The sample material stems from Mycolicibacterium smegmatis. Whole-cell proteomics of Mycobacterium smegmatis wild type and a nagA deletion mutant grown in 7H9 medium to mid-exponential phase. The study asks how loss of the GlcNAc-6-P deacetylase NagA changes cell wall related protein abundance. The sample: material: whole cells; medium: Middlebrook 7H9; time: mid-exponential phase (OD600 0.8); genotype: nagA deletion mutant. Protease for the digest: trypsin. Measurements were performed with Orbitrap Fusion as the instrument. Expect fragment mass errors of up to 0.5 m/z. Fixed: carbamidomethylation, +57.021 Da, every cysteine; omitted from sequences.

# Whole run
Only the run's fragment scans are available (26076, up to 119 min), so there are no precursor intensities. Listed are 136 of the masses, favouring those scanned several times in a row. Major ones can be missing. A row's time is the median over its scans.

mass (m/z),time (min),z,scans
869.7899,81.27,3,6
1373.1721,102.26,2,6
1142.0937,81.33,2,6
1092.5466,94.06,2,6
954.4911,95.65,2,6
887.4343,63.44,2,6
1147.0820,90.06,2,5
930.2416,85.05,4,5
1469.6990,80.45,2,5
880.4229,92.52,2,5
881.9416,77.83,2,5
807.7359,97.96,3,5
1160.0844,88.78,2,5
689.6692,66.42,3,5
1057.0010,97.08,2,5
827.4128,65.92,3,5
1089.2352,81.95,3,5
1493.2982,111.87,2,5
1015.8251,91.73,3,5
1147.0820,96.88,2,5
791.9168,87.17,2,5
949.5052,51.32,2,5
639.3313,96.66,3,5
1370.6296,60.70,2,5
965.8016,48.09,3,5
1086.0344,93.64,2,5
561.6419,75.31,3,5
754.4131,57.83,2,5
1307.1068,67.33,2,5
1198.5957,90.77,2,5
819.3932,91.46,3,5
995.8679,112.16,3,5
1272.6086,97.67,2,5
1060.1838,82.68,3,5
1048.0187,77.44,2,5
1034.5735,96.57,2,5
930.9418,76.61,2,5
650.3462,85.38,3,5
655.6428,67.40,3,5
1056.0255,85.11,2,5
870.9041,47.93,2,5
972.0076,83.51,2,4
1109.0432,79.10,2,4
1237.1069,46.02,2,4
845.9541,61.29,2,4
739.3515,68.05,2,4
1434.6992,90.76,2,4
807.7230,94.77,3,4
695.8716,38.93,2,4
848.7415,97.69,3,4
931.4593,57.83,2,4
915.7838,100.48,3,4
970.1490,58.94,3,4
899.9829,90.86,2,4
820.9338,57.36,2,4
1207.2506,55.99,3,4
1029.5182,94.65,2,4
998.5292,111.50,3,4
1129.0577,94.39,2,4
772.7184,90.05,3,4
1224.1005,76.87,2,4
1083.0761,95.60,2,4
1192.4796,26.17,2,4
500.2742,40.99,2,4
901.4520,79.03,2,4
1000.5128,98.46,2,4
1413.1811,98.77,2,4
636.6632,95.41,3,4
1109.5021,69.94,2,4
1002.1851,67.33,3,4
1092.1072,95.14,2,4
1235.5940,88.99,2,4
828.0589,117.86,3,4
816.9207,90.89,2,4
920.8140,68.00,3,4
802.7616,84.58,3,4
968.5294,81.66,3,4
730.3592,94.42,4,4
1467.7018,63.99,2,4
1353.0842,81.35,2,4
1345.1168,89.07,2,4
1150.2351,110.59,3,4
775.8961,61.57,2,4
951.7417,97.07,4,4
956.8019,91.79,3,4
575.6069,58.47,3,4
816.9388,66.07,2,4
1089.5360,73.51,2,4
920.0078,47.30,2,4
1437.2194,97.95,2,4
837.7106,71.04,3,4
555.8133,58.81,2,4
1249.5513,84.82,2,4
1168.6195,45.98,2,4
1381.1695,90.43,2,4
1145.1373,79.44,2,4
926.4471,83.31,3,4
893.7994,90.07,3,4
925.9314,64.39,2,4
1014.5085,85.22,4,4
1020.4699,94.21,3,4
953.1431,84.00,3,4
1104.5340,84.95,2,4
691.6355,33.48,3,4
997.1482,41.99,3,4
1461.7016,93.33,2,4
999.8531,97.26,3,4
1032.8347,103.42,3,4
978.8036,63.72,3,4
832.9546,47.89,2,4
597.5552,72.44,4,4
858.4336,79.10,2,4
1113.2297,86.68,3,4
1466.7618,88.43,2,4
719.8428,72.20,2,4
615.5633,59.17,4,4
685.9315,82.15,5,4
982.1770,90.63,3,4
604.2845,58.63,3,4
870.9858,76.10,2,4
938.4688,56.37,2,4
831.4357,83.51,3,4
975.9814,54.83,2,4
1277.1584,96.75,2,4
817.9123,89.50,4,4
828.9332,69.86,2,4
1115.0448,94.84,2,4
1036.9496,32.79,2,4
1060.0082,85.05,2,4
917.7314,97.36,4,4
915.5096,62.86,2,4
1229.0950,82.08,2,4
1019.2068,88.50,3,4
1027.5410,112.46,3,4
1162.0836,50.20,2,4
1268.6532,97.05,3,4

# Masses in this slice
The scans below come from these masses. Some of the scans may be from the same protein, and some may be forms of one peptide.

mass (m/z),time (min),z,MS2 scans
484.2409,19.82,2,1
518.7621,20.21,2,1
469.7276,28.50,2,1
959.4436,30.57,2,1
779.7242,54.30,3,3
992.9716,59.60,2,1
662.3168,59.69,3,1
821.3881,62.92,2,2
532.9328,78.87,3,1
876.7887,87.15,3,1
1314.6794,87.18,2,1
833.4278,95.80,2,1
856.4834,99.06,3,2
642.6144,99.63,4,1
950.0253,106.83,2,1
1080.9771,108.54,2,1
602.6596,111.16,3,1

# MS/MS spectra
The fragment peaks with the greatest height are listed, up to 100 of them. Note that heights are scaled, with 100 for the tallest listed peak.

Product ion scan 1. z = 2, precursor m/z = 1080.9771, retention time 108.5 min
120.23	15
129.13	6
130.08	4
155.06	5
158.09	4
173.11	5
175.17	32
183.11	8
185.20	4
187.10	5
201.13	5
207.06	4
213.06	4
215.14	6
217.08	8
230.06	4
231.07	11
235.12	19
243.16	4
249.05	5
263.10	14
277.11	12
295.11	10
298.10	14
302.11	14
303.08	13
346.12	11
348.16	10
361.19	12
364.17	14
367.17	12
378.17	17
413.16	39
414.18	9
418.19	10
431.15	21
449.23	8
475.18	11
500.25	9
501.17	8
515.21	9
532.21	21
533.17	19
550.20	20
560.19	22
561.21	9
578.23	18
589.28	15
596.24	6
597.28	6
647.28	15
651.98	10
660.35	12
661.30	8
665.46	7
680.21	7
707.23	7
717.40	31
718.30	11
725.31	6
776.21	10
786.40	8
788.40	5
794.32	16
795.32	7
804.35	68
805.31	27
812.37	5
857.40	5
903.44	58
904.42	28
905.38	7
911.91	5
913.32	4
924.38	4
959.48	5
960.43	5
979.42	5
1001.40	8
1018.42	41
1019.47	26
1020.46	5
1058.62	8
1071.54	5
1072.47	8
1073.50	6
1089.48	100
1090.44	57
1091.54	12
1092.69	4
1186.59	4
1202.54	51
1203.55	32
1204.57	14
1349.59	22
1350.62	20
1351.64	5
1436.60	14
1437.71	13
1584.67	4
Peptide: EADDFFSFIADVSGANNGER (confidence 99%)
From: Trehalase (MSMEG_4535, A0R0W9)
Annotated peaks:
imm. F: 120.23
y(1)-NH3: 158.09
a(2): 173.11
y(1): 175.17
b(2)-H2O: 183.11
b(2): 201.13
b(3)-H2O: 298.10
y(3): 361.19
b(4)-H2O: 413.16
b(4)-H2O M+1: 414.18
b(4): 431.15
y(4): 475.18
a(5): 550.20
b(5)-H2O: 560.19
b(5)-H2O M+1: 561.21
b(5): 578.23
y(5): 589.28
y(6): 660.35
b(6)-H2O: 707.23
y(7): 717.40
y(7) M+1: 718.30
b(6): 725.31
y(8)-H2O: 786.40
b(7)-H2O: 794.32
y(8): 804.35
y(8) M+1: 805.31
b(7): 812.37
y(9): 903.44
y(9) M+1: 904.42
b(8): 959.48
y(10)-NH3: 1001.40
y(10): 1018.42
y(10) M+1: 1019.47
y(11)-H2O: 1071.54
y(11): 1089.48
y(11) M+1: 1090.44
y(12): 1202.54
y(12) M+1: 1203.55
y(13): 1349.59
y(13) M+1: 1350.62
y(14): 1436.60
y(14) M+1: 1437.71

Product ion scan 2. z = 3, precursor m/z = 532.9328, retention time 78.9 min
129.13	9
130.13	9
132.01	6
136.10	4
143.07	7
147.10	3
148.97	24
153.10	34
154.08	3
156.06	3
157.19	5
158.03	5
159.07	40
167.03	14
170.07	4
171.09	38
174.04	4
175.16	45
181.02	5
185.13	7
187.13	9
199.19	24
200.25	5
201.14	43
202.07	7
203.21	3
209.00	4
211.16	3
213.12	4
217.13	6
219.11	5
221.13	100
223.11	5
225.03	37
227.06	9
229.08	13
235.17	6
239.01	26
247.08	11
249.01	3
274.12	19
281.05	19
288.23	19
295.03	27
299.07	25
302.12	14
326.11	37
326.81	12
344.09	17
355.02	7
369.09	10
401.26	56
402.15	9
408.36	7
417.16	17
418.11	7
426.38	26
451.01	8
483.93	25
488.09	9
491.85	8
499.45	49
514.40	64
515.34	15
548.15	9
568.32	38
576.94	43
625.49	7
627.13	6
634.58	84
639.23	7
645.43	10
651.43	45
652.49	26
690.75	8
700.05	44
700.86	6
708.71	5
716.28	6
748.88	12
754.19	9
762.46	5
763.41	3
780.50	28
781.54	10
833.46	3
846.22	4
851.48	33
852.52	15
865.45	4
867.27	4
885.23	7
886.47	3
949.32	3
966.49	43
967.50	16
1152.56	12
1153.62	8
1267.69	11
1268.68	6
Peptide: TPMDWDAEHILLR (confidence 99%)
From: Trehalase (MSMEG_4535, A0R0W9)
Annotated peaks:
y(1)-H2O: 157.19
imm. W: 159.07
a(2): 171.09
y(1): 175.16
b(2)-H2O: 181.02
b(2): 199.19
y(3)^2+: 201.14
y(2): 288.23
a(3): 302.12
y(3): 401.26
y(3) M+1: 402.15
a(4) or y(7)-H2O^2+: 417.16
y(7)^2+: 426.38
y(8)^2+: 483.93
y(12)^3+: 499.45
y(4): 514.40
y(4) M+1: 515.34
y(9)^2+: 576.94
y(10)^2+: 634.58
y(5): 651.43
y(11)^2+: 700.05
y(6)-H2O: 762.46
y(6): 780.50
y(6) M+1: 781.54
y(7)-H2O: 833.46
y(7): 851.48
y(7) M+1: 852.52
y(8): 966.49
y(8) M+1: 967.50
y(9): 1152.56
y(9) M+1: 1153.62
y(10): 1267.69
y(10) M+1: 1268.68

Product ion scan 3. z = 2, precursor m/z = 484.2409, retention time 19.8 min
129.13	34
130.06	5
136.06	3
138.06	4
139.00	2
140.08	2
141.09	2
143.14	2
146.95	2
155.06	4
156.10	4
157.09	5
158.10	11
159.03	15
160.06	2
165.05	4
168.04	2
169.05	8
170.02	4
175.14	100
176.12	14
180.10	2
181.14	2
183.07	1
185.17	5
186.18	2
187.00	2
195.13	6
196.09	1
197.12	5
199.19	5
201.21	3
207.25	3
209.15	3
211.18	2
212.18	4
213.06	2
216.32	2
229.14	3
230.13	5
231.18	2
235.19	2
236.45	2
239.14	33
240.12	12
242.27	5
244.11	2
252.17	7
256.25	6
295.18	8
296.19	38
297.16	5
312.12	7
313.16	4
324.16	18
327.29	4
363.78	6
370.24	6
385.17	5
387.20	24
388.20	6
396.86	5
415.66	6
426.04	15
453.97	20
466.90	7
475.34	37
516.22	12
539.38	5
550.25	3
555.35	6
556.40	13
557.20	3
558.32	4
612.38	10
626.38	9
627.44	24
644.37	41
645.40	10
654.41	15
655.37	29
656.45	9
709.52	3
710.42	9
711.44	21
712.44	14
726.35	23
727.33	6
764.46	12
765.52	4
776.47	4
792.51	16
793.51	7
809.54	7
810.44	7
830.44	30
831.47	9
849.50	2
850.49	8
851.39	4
Peptide: HWKEPDR (confidence 98%)
From: Trehalase (MSMEG_4535, A0R0W9)
Annotated peaks:
y(1)-H2O: 157.09
y(1)-NH3: 158.10
imm. W: 159.03
y(1): 175.14
a(2): 296.19
b(2): 324.16
y(3): 387.20
y(3) M+1: 388.20
p-H2O^2+: 475.34
y(4): 516.22
y(5)-H2O: 626.38
y(5): 644.37
y(5) M+1: 645.40
y(6): 830.44
y(6) M+1: 831.47

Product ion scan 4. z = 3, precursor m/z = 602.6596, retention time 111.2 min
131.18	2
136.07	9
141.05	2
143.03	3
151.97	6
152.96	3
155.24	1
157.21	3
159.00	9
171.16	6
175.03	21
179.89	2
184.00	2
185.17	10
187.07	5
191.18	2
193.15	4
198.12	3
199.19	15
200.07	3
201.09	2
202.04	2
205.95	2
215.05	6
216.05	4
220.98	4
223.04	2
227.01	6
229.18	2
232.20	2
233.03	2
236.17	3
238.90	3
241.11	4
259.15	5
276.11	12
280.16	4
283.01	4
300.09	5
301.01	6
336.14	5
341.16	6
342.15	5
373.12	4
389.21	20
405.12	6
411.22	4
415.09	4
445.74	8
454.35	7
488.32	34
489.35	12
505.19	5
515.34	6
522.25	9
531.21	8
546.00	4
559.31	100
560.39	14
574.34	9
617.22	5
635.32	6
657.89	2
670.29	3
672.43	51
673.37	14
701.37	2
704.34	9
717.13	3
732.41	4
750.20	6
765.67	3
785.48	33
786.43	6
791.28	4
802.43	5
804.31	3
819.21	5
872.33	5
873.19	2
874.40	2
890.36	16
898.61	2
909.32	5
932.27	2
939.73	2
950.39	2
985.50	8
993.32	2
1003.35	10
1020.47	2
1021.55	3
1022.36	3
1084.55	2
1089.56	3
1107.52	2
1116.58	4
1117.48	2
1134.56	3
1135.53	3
Peptide: YGDDALDASLLLAVLTR (confidence 99%)
From: Trehalase (MSMEG_4535, A0R0W9)
Annotated peaks:
imm. Y: 136.07
y(1): 175.03
a(2): 193.15
b(2): 220.98
y(2): 276.11
b(3): 336.14
y(3): 389.21
b(9)-H2O^2+: 445.74
y(4): 488.32
y(4) M+1: 489.35
b(5): 522.25
y(5): 559.31
y(5) M+1: 560.39
b(6)-H2O: 617.22
b(6): 635.32
y(6): 672.43
y(6) M+1: 673.37
b(7): 750.20
y(7): 785.48
y(7) M+1: 786.43
b(9)-H2O: 890.36
y(8): 898.61
y(9): 985.50
b(10)-H2O: 1003.35
b(10): 1021.55
b(11): 1134.56

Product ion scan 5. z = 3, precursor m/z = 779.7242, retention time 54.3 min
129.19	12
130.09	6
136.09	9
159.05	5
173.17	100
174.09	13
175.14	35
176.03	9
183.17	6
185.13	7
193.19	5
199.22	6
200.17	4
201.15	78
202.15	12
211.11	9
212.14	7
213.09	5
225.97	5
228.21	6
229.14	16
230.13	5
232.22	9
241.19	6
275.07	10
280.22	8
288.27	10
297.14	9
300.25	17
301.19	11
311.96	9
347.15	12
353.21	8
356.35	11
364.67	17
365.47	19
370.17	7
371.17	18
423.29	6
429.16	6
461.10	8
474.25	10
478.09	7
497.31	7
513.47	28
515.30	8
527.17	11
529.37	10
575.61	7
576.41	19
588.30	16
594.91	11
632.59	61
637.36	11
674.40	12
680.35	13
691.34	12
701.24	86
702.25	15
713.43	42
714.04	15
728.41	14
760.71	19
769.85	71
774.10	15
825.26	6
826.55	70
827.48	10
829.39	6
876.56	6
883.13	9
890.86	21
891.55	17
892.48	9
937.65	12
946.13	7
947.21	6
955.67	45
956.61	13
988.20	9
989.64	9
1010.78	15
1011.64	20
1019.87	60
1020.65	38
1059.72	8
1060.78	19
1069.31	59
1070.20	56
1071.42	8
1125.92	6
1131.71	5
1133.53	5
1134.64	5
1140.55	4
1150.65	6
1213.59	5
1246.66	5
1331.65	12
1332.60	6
Peptide: SLVEEELHHLSGYDNSRPVR (confidence 99%)
From: Trehalase (MSMEG_4535, A0R0W9)
Annotated peaks:
imm. Y: 136.09
a(2): 173.17
y(1): 175.14
b(2)-H2O: 183.17
b(2): 201.15
b(3): 300.25
y(3)-H2O: 353.21
y(3): 371.17
b(4): 429.16
y(13)^3+: 513.47
y(4): 527.17
y(11)^2+: 632.59
y(17)^3+: 680.35
y(12)^2+: 701.24
y(18)^3+: 713.43
y(6): 728.41
y(13)^2+: 769.85
p-H2O^3+: 774.10
y(15)^2+: 890.86
b(8): 937.65
y(16)-H2O^2+: 946.13
y(17)^2+: 1019.87
y(18)^2+: 1069.31
y(19)^2+: 1125.92
y(10)-NH3: 1133.53
y(10): 1150.65
b(12): 1331.65
b(12) M+1: 1332.60

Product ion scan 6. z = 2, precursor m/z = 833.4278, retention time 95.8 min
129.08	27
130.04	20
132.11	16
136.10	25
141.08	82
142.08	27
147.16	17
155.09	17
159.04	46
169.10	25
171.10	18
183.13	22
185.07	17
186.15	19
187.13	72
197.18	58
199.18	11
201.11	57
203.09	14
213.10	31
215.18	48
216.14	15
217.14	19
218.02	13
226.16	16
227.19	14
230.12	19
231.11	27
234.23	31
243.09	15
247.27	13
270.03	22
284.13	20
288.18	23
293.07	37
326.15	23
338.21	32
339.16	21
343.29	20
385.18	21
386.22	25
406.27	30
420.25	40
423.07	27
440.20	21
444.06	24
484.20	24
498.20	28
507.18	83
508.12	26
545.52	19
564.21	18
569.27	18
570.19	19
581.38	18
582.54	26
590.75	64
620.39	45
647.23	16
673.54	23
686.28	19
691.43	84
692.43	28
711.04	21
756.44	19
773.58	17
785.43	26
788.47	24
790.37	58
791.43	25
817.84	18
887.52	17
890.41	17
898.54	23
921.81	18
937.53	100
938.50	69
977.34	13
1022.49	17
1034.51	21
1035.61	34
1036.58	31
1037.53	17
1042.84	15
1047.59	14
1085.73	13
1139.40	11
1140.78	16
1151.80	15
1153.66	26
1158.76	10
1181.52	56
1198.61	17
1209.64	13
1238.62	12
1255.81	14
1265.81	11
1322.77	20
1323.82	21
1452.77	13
Peptide: LTEGDNVFVALSWSK (confidence 99%)
From: Trehalase (MSMEG_4535, A0R0W9)
Annotated peaks:
y(1)-H2O: 129.08
y(1): 147.16
imm. W: 159.04
a(2): 187.13
b(2)-H2O: 197.18
b(2): 215.18
y(2)-NH3: 217.14
y(2): 234.23
b(3)-H2O: 326.15
y(3): 420.25
b(5)-H2O: 498.20
y(4): 507.18
y(4) M+1: 508.12
y(5): 620.39
y(6): 691.43
y(6) M+1: 692.43
y(7): 790.37
y(7) M+1: 791.43
y(8): 937.53
y(8) M+1: 938.50
y(9): 1036.58
y(9) M+1: 1037.53
y(11): 1265.81
y(12): 1322.77

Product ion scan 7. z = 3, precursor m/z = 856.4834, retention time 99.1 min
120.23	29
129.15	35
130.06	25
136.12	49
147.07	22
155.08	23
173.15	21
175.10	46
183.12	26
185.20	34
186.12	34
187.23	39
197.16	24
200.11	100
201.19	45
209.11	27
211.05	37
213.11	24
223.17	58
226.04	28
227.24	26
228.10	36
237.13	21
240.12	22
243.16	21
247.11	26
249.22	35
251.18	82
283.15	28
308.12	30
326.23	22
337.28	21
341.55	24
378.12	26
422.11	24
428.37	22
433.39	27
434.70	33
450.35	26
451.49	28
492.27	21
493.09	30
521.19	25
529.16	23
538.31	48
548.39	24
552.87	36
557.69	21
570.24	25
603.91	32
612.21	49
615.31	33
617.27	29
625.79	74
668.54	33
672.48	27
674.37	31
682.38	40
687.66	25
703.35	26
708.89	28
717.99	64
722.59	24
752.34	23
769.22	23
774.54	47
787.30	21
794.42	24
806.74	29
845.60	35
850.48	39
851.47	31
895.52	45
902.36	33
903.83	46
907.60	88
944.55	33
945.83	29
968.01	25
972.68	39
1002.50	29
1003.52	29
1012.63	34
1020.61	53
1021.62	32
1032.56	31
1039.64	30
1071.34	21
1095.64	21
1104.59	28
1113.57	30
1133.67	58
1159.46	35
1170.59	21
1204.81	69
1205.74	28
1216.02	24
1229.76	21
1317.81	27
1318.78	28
Peptide: HLGNFPQAFTHLALINAVVHVIR (confidence 99%)
From: Trehalase (MSMEG_4535, A0R0W9)
Annotated peaks:
imm. F: 120.23
y(1): 175.10
a(2): 223.17
b(2): 251.18
b(3): 308.12
b(4): 422.11
b(8)^2+: 433.39
b(11)^2+: 625.79
b(12)^2+ or b(19)^3+: 682.38
b(13)-H2O^2+: 708.89
b(13)^2+: 717.99
y(6): 722.59
b(14)^2+: 774.54
b(7): 794.42
p-H2O^3+: 850.48
y(8): 907.60
b(9): 1012.63
y(9): 1020.61
y(9) M+1: 1021.62
b(10): 1113.57
y(10): 1133.67
y(21)^2+: 1159.46
y(11): 1204.81
y(11) M+1: 1205.74
y(22)^2+: 1216.02
y(12): 1317.81
y(12) M+1: 1318.78

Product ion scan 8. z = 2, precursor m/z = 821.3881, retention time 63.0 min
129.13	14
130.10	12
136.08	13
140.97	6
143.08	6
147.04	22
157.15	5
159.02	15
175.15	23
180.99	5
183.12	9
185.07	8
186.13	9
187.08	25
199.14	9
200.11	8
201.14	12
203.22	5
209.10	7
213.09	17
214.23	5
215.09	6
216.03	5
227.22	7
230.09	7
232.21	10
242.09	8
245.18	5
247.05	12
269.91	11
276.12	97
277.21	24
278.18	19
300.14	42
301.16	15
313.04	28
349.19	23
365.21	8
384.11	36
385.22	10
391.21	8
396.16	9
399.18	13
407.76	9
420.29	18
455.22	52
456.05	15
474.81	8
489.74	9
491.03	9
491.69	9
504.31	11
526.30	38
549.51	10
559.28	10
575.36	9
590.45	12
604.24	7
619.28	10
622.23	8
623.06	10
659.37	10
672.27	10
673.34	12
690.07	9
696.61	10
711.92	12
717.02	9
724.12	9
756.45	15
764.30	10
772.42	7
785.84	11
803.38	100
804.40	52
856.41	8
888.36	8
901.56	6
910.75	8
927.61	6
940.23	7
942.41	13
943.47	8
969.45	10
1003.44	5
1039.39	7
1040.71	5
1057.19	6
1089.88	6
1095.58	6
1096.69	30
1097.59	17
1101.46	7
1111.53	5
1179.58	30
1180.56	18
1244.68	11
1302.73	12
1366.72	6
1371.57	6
Peptide: DALVM(+15.99)GPWHDIDTR (confidence 99%)
From: Trehalase (MSMEG_4535, A0R0W9)
Annotated peaks:
y(1)-H2O: 157.15
y(1): 175.15
b(2): 187.08
y(2): 276.12
b(3): 300.14
y(3): 391.21
b(4): 399.18
y(4): 504.31
a(6): 575.36
y(5): 619.28
y(10)^2+: 622.23
y(6): 756.45
y(7): 942.41
y(7) M+1: 943.47
y(8): 1039.39
y(9): 1096.69
y(9) M+1: 1097.59
b(12): 1366.72

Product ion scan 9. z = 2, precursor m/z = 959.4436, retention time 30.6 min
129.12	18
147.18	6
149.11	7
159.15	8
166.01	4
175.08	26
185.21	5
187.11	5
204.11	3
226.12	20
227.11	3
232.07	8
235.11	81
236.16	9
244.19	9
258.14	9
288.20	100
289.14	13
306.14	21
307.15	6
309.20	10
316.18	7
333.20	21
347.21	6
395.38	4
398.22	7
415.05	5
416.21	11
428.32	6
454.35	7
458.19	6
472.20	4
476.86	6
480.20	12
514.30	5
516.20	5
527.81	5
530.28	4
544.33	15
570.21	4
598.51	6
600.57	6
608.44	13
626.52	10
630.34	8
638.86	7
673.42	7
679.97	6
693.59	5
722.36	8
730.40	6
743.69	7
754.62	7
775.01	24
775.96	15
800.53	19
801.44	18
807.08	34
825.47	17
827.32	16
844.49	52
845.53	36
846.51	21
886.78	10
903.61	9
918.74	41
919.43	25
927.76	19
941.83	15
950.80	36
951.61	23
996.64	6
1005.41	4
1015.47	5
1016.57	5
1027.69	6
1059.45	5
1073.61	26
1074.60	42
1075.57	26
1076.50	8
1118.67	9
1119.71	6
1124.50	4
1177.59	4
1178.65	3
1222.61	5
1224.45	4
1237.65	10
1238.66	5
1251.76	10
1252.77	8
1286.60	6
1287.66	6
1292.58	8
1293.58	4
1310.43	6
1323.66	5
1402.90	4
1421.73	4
Peptide: HPAPQTYEEAADKM(+15.99)WK (confidence 99%)
From: Trehalase (MSMEG_4535, A0R0W9)
Annotated peaks:
y(1)-H2O: 129.12
y(1): 147.18
imm. W: 159.15
b(2): 235.11
b(3)-H2O: 288.20
b(3): 306.14
y(2)-NH3: 316.18
y(2): 333.20
y(3): 480.20
b(5)-NH3: 514.30
y(4): 608.44
y(13)^2+: 807.08
p-H2O^2+: 950.80
b(10): 1124.50
b(11)-H2O: 1177.59
y(10): 1286.60
b(12)-H2O: 1292.58
b(12): 1310.43
b(13)-NH3: 1421.73

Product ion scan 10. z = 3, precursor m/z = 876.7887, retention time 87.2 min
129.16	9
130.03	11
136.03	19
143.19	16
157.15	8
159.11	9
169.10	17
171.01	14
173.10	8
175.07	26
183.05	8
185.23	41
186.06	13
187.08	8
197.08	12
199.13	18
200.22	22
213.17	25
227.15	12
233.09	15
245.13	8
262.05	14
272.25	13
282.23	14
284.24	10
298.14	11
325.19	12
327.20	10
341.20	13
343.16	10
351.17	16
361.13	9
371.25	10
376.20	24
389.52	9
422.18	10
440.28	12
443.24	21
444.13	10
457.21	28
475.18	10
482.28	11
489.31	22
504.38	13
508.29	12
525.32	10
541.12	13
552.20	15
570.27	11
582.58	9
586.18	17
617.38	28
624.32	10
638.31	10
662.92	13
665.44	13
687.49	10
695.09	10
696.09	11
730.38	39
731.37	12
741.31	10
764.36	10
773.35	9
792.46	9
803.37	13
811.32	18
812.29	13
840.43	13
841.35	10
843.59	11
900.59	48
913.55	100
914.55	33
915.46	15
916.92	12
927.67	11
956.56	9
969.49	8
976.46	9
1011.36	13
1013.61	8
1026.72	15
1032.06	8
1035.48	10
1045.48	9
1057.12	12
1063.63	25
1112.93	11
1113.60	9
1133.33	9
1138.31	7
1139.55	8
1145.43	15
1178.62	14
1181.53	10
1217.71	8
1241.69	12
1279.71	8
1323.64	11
Peptide: GLTYSPTGALLAAPTTSLPETPQGER (confidence 90%)
From: Trehalase (MSMEG_4535, A0R0W9)
Annotated peaks:
imm. Y: 136.03
y(1)-H2O: 157.15
b(2): 171.01
y(1): 175.07
b(3): 272.25
y(3)-H2O: 343.16
y(3): 361.13
y(4): 489.31
y(5): 586.18
y(6): 687.49
y(8): 913.55
y(8) M+1: 914.55
y(10): 1113.60
b(12): 1145.43

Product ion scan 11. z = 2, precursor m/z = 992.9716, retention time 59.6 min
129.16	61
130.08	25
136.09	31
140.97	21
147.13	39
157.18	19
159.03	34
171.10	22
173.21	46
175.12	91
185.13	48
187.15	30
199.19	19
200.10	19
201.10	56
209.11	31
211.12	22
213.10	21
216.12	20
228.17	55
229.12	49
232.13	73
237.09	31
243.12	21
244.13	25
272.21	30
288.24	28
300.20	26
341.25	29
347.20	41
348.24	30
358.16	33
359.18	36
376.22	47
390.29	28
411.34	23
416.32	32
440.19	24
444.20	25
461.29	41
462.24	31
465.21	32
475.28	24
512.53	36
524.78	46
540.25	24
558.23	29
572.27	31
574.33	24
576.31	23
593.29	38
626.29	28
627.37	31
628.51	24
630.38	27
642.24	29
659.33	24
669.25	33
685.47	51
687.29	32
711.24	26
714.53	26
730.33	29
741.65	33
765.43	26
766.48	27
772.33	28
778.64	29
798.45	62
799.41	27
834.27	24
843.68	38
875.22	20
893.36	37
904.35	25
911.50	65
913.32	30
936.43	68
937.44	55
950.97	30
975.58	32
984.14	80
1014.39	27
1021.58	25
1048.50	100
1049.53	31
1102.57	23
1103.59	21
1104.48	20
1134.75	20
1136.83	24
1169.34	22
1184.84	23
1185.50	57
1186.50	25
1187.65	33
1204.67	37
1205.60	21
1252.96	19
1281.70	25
Relative to scan 5, this peptide measures about 352.22 Da lighter. Shared peaks include that scan's b(2), b(3) and y(1). Shifted by that mass, divided by the ion's charge: scan 5's y(6) to 376.22 (y(3) here), y(10) to 798.45 (y(7) here), y(12)^2+ to 524.78 (y(9)^2+ here), y(13)^2+ to 593.29 (y(10)^2+ here), y(15)^2+ to 714.53 (y(12)^2+ here).
Peptide: SLVEEELHHLSGYDNSR (confidence 99%)
From: Trehalase (MSMEG_4535, A0R0W9)
Annotated peaks:
imm. Y: 136.09
y(1)-H2O: 157.18
a(2): 173.21
y(1): 175.12
b(2): 201.10
y(2)-H2O: 244.13
a(3): 272.21
b(3): 300.20
y(3): 376.22
y(9)^2+: 524.78
b(5)-H2O: 540.25
b(5): 558.23
y(10)^2+: 593.29
a(6): 659.33
b(6): 687.29
y(6): 711.24
y(12)^2+: 714.53
a(7): 772.33
y(7): 798.45
y(7) M+1: 799.41
y(14)^2+: 843.68
y(8): 911.50
p-H2O^2+: 984.14
y(9): 1048.50
y(9) M+1: 1049.53
y(10): 1185.50
y(10) M+1: 1186.50
b(10): 1187.65

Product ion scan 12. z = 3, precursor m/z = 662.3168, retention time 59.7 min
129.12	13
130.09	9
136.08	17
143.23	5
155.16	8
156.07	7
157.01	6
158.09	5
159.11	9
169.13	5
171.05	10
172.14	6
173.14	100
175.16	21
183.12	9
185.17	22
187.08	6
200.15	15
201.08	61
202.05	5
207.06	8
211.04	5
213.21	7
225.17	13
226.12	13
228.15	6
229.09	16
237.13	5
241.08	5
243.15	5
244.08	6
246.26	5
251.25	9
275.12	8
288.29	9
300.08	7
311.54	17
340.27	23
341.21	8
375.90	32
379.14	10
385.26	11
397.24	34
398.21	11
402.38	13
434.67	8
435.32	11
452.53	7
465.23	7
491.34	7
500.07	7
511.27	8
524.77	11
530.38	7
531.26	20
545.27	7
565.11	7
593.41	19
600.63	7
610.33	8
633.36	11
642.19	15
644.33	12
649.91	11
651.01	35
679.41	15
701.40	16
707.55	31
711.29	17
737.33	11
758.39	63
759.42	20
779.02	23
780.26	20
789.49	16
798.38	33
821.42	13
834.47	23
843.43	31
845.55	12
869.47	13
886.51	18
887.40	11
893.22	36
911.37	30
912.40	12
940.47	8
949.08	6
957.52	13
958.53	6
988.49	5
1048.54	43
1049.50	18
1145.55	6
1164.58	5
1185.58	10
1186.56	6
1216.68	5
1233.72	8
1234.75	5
Same neutral mass as scan 11, at another charge and at about the same time. Shared peaks include scan 11's y(6), y(7), y(8), y(9), y(9)^2+, y(10), y(10)^2+ and y(14)^2+.
Peptide: SLVEEELHHLSGYDNSR (confidence 99%)
From: Trehalase (MSMEG_4535, A0R0W9)
Annotated peaks:
imm. Y: 136.08
a(2): 173.14
y(1): 175.16
b(2)-H2O: 183.12
b(2): 201.08
y(2)-H2O: 244.08
y(4)^2+: 246.26
b(3): 300.08
y(3): 375.90
y(4): 491.34
y(9)^2+: 524.77
y(10)^2+: 593.41
y(11)^2+: 649.91
y(6): 711.29
y(13)^2+: 779.02
y(7): 798.38
y(14)^2+: 843.43
y(15)^2+: 893.22
y(8): 911.37
y(8) M+1: 912.40
y(9): 1048.54
y(9) M+1: 1049.50
y(10): 1185.58
y(10) M+1: 1186.56

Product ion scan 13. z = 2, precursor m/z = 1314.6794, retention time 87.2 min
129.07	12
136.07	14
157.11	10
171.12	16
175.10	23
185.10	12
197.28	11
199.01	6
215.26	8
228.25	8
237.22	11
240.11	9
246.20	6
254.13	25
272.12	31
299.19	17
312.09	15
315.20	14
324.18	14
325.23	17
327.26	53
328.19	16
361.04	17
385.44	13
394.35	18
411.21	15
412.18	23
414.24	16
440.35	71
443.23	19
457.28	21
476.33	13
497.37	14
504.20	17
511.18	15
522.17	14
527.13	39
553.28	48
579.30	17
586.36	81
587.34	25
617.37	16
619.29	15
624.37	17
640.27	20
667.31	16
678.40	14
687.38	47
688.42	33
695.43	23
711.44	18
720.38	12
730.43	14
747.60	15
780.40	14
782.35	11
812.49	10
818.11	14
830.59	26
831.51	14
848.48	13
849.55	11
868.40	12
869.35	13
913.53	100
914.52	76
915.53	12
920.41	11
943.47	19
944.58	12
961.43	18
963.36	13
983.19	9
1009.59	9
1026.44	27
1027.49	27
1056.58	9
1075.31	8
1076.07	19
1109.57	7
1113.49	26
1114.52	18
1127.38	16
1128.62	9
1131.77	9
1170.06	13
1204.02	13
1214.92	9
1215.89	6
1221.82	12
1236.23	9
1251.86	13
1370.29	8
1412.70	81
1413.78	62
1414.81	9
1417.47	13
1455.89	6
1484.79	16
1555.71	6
The same neutral mass as scan 10, at another charge and at about the same time. The peaks in common include that scan's b(2), b(3), y(1), y(3), y(5), y(6), y(8) and y(10).
Peptide: GLTYSPTGALLAAPTTSLPETPQGER (confidence 99%)
From: Trehalase (MSMEG_4535, A0R0W9)
Annotated peaks:
imm. Y: 136.07
y(1)-H2O: 157.11
b(2): 171.12
y(1): 175.10
b(3)-H2O: 254.13
b(3): 272.12
y(3): 361.04
b(5)-H2O: 504.20
b(5): 522.17
y(5): 586.36
y(5) M+1: 587.34
b(6): 619.29
y(6): 687.38
b(7): 720.38
b(9): 848.48
y(8): 913.53
b(10)-H2O: 943.47
b(10)-H2O M+1: 944.58
b(10): 961.43
y(9): 1026.44
b(11)-H2O: 1056.58
y(10): 1113.49
y(10) M+1: 1114.52
y(13): 1412.70
y(13) M+1: 1413.78

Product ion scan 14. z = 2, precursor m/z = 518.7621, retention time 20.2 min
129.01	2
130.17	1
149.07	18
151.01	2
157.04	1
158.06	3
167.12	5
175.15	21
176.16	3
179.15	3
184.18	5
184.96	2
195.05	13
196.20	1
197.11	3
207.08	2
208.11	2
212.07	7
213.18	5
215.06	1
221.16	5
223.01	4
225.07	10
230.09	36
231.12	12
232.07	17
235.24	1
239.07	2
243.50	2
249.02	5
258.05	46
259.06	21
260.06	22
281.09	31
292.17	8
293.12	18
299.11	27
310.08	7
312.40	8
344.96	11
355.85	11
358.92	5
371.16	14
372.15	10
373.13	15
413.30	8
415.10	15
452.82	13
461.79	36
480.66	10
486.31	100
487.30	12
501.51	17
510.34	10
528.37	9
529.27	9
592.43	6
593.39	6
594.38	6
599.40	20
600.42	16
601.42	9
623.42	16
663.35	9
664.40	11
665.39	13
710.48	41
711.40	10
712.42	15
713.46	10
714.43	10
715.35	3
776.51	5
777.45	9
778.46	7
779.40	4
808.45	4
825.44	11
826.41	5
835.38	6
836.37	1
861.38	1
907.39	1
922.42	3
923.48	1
Peptide: NPDSHPTLR (confidence 99%)
From: Trehalase (MSMEG_4535, A0R0W9)
Annotated peaks:
y(1)-NH3: 158.06
y(1): 175.15
a(2): 184.18
b(2)-NH3: 195.05
b(2): 212.07
a(3): 299.11
b(3)-NH3: 310.08
y(5)^2+: 312.40
y(6)^2+: 355.85
y(7)^2+: 413.30
y(8)^2+: 461.79
y(4): 486.31
y(4) M+1: 487.30
y(5): 623.42
y(6): 710.48
y(6) M+1: 711.40
y(7)-NH3: 808.45
y(7): 825.44
y(7) M+1: 826.41
y(8): 922.42
y(8) M+1: 923.48

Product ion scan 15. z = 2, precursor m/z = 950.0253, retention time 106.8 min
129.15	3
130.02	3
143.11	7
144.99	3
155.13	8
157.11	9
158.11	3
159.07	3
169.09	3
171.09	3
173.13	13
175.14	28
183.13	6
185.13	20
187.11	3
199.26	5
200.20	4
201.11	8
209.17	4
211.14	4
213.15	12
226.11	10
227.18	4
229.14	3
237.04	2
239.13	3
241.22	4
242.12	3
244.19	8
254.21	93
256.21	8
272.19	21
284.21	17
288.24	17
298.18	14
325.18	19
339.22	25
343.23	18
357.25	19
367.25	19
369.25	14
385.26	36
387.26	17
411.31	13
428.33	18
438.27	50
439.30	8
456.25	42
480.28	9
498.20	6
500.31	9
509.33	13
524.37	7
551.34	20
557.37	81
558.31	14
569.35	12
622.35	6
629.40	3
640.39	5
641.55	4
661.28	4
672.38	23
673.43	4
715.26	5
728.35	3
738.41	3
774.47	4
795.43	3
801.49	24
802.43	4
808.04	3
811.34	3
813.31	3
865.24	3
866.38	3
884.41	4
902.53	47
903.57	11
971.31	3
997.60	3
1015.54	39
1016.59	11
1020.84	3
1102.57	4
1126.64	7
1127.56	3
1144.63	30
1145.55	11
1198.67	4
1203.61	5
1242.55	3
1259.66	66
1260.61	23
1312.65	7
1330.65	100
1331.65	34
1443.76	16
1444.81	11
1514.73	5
Peptide: ATVLAIADELTEDGLVLR (confidence 99%)
From: Trehalase (MSMEG_4535, A0R0W9)
Annotated peaks:
b(2)-H2O: 155.13
y(1)-H2O: 157.11
b(2): 173.13
y(1): 175.14
a(3): 244.19
b(3)-H2O: 254.21
b(3): 272.19
y(2): 288.24
a(4): 357.25
b(4)-H2O: 367.25
y(3)-H2O: 369.25
b(4): 385.26
y(3): 387.26
a(5): 428.33
b(5)-H2O: 438.27
b(5)-H2O M+1: 439.30
b(5): 456.25
y(4): 500.31
b(6)-H2O: 551.34
y(5): 557.37
y(5) M+1: 558.31
b(6): 569.35
b(7)-H2O: 622.35
b(7): 640.39
y(6): 672.38
y(6) M+1: 673.43
b(8)-NH3: 738.41
y(7): 801.49
y(7) M+1: 802.43
b(9)-H2O: 866.38
y(8): 902.53
y(8) M+1: 903.57
y(9): 1015.54
y(9) M+1: 1016.59
y(10)-H2O: 1126.64
y(10): 1144.63
y(10) M+1: 1145.55
y(11)-NH3: 1242.55
y(11): 1259.66
y(11) M+1: 1260.61
y(12)-H2O: 1312.65
y(12): 1330.65
y(12) M+1: 1331.65
y(13): 1443.76
y(13) M+1: 1444.81
y(14): 1514.73

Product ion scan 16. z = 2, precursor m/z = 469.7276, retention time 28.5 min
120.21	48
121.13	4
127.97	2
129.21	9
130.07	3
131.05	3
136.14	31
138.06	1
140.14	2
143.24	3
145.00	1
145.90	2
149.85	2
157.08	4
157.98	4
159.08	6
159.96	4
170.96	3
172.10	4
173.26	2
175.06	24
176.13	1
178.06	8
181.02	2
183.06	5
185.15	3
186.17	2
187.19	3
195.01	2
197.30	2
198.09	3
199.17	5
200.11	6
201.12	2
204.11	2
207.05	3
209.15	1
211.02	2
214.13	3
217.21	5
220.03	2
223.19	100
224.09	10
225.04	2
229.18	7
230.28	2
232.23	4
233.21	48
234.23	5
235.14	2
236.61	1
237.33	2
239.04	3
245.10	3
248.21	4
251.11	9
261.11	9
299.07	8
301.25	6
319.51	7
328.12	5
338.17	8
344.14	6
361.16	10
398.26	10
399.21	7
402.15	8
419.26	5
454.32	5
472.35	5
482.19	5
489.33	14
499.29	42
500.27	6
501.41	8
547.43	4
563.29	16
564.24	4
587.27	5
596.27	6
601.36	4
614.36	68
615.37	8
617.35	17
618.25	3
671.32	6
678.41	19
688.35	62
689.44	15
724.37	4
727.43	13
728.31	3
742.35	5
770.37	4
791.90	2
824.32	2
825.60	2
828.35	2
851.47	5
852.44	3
Peptide: SYAQQWR (confidence 99%)
From: Trehalase (MSMEG_4535, A0R0W9)
Annotated peaks:
imm. Y: 136.14
y(1)-H2O: 157.08
imm. W: 159.08
y(1): 175.06
a(2): 223.19
b(2)-H2O: 233.21
b(2): 251.11
y(2)-NH3: 344.14
y(2): 361.16
y(3): 489.33
y(4): 617.35
y(4) M+1: 618.25
y(5)-NH3: 671.32
y(5): 688.35
y(5) M+1: 689.44
y(6): 851.47
y(6) M+1: 852.44

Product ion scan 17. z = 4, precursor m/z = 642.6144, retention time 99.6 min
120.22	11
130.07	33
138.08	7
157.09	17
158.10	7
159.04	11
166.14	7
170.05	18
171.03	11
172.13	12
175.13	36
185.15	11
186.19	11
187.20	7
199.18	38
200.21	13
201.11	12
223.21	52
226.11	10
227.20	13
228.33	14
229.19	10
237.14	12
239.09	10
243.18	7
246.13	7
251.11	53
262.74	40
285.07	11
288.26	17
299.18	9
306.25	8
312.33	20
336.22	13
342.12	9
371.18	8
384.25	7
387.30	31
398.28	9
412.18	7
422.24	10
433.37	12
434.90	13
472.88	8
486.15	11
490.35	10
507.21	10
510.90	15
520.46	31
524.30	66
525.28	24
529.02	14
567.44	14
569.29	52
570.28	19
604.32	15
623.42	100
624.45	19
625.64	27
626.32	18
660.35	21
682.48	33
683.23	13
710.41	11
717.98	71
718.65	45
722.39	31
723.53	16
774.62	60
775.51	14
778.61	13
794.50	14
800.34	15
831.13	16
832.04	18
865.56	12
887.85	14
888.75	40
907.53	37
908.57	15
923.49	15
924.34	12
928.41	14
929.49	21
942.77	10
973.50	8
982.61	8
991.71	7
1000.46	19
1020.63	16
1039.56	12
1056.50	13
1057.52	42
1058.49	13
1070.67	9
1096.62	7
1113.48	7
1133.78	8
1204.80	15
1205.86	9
Same neutral mass as scan 7, in a different charge state. The peaks in common include scan 7's b(13)^2+, b(14)^2+, y(1), y(6), y(8), y(9), y(10) and y(11).
Peptide: HLGNFPQAFTHLALINAVVHVIR (confidence 99%)
From: Trehalase (MSMEG_4535, A0R0W9)
Annotated peaks:
imm. F: 120.22
y(1)-H2O: 157.09
y(1): 175.13
a(2): 223.21
b(2): 251.11
y(4)^2+: 262.74
y(2): 288.26
y(5)^2+: 312.33
y(3): 387.30
b(4): 422.24
b(8)^2+: 433.37
y(4): 524.30
y(4) M+1: 525.28
y(10)^2+: 567.44
b(5): 569.29
b(5) M+1: 570.28
y(5): 623.42
y(5) M+1: 624.45
b(12)^2+: 682.48
b(13)^2+: 717.98
y(6): 722.39
y(6) M+1: 723.53
b(14)^2+: 774.62
y(14)^2+: 778.61
b(7): 794.50
b(15)^2+: 831.13
b(8): 865.56
y(16)^2+ or b(16)^2+: 887.85
y(8): 907.53
y(8) M+1: 908.57
b(17)^2+: 923.49
b(18)^2+: 973.50
y(9): 1020.63
b(10)-NH3: 1096.62
b(10): 1113.48
y(10): 1133.78
y(11): 1204.80
y(11) M+1: 1205.86

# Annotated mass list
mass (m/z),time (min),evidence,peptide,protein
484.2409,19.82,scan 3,HWKEPDR,MSMEG_4535
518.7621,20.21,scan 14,NPDSHPTLR,MSMEG_4535
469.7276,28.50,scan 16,SYAQQWR,MSMEG_4535
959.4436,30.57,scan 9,HPAPQTYEEAADKM(+15.99)WK,MSMEG_4535
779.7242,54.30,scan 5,SLVEEELHHLSGYDNSRPVR,MSMEG_4535
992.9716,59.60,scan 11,SLVEEELHHLSGYDNSR,MSMEG_4535
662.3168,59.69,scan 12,SLVEEELHHLSGYDNSR,MSMEG_4535
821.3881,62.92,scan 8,DALVM(+15.99)GPWHDIDTR,MSMEG_4535
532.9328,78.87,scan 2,TPMDWDAEHILLR,MSMEG_4535
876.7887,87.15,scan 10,GLTYSPTGALLAAPTTSLPETPQGER,MSMEG_4535
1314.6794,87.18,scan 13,GLTYSPTGALLAAPTTSLPETPQGER,MSMEG_4535
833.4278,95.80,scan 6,LTEGDNVFVALSWSK,MSMEG_4535
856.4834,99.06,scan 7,HLGNFPQAFTHLALINAVVHVIR,MSMEG_4535
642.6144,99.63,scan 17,HLGNFPQAFTHLALINAVVHVIR,MSMEG_4535
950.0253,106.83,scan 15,ATVLAIADELTEDGLVLR,MSMEG_4535
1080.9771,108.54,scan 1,EADDFFSFIADVSGANNGER,MSMEG_4535
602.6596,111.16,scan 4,YGDDALDASLLLAVLTR,MSMEG_4535

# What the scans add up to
- Scans 1, 2, 3, 4, 5, 6, 7, 8, 9, 10, 11, 12, 13, 14, 15, 16 and 17: 14 peptides of Trehalase (MSMEG_4535, A0R0W9). These scans cover residues 125-138, 145-157, 202-210, 230-260, 292-317, 344-363, 377-396, 445-451, 488-494, 519-535, 546-563 and 628-650 of its 668 residues.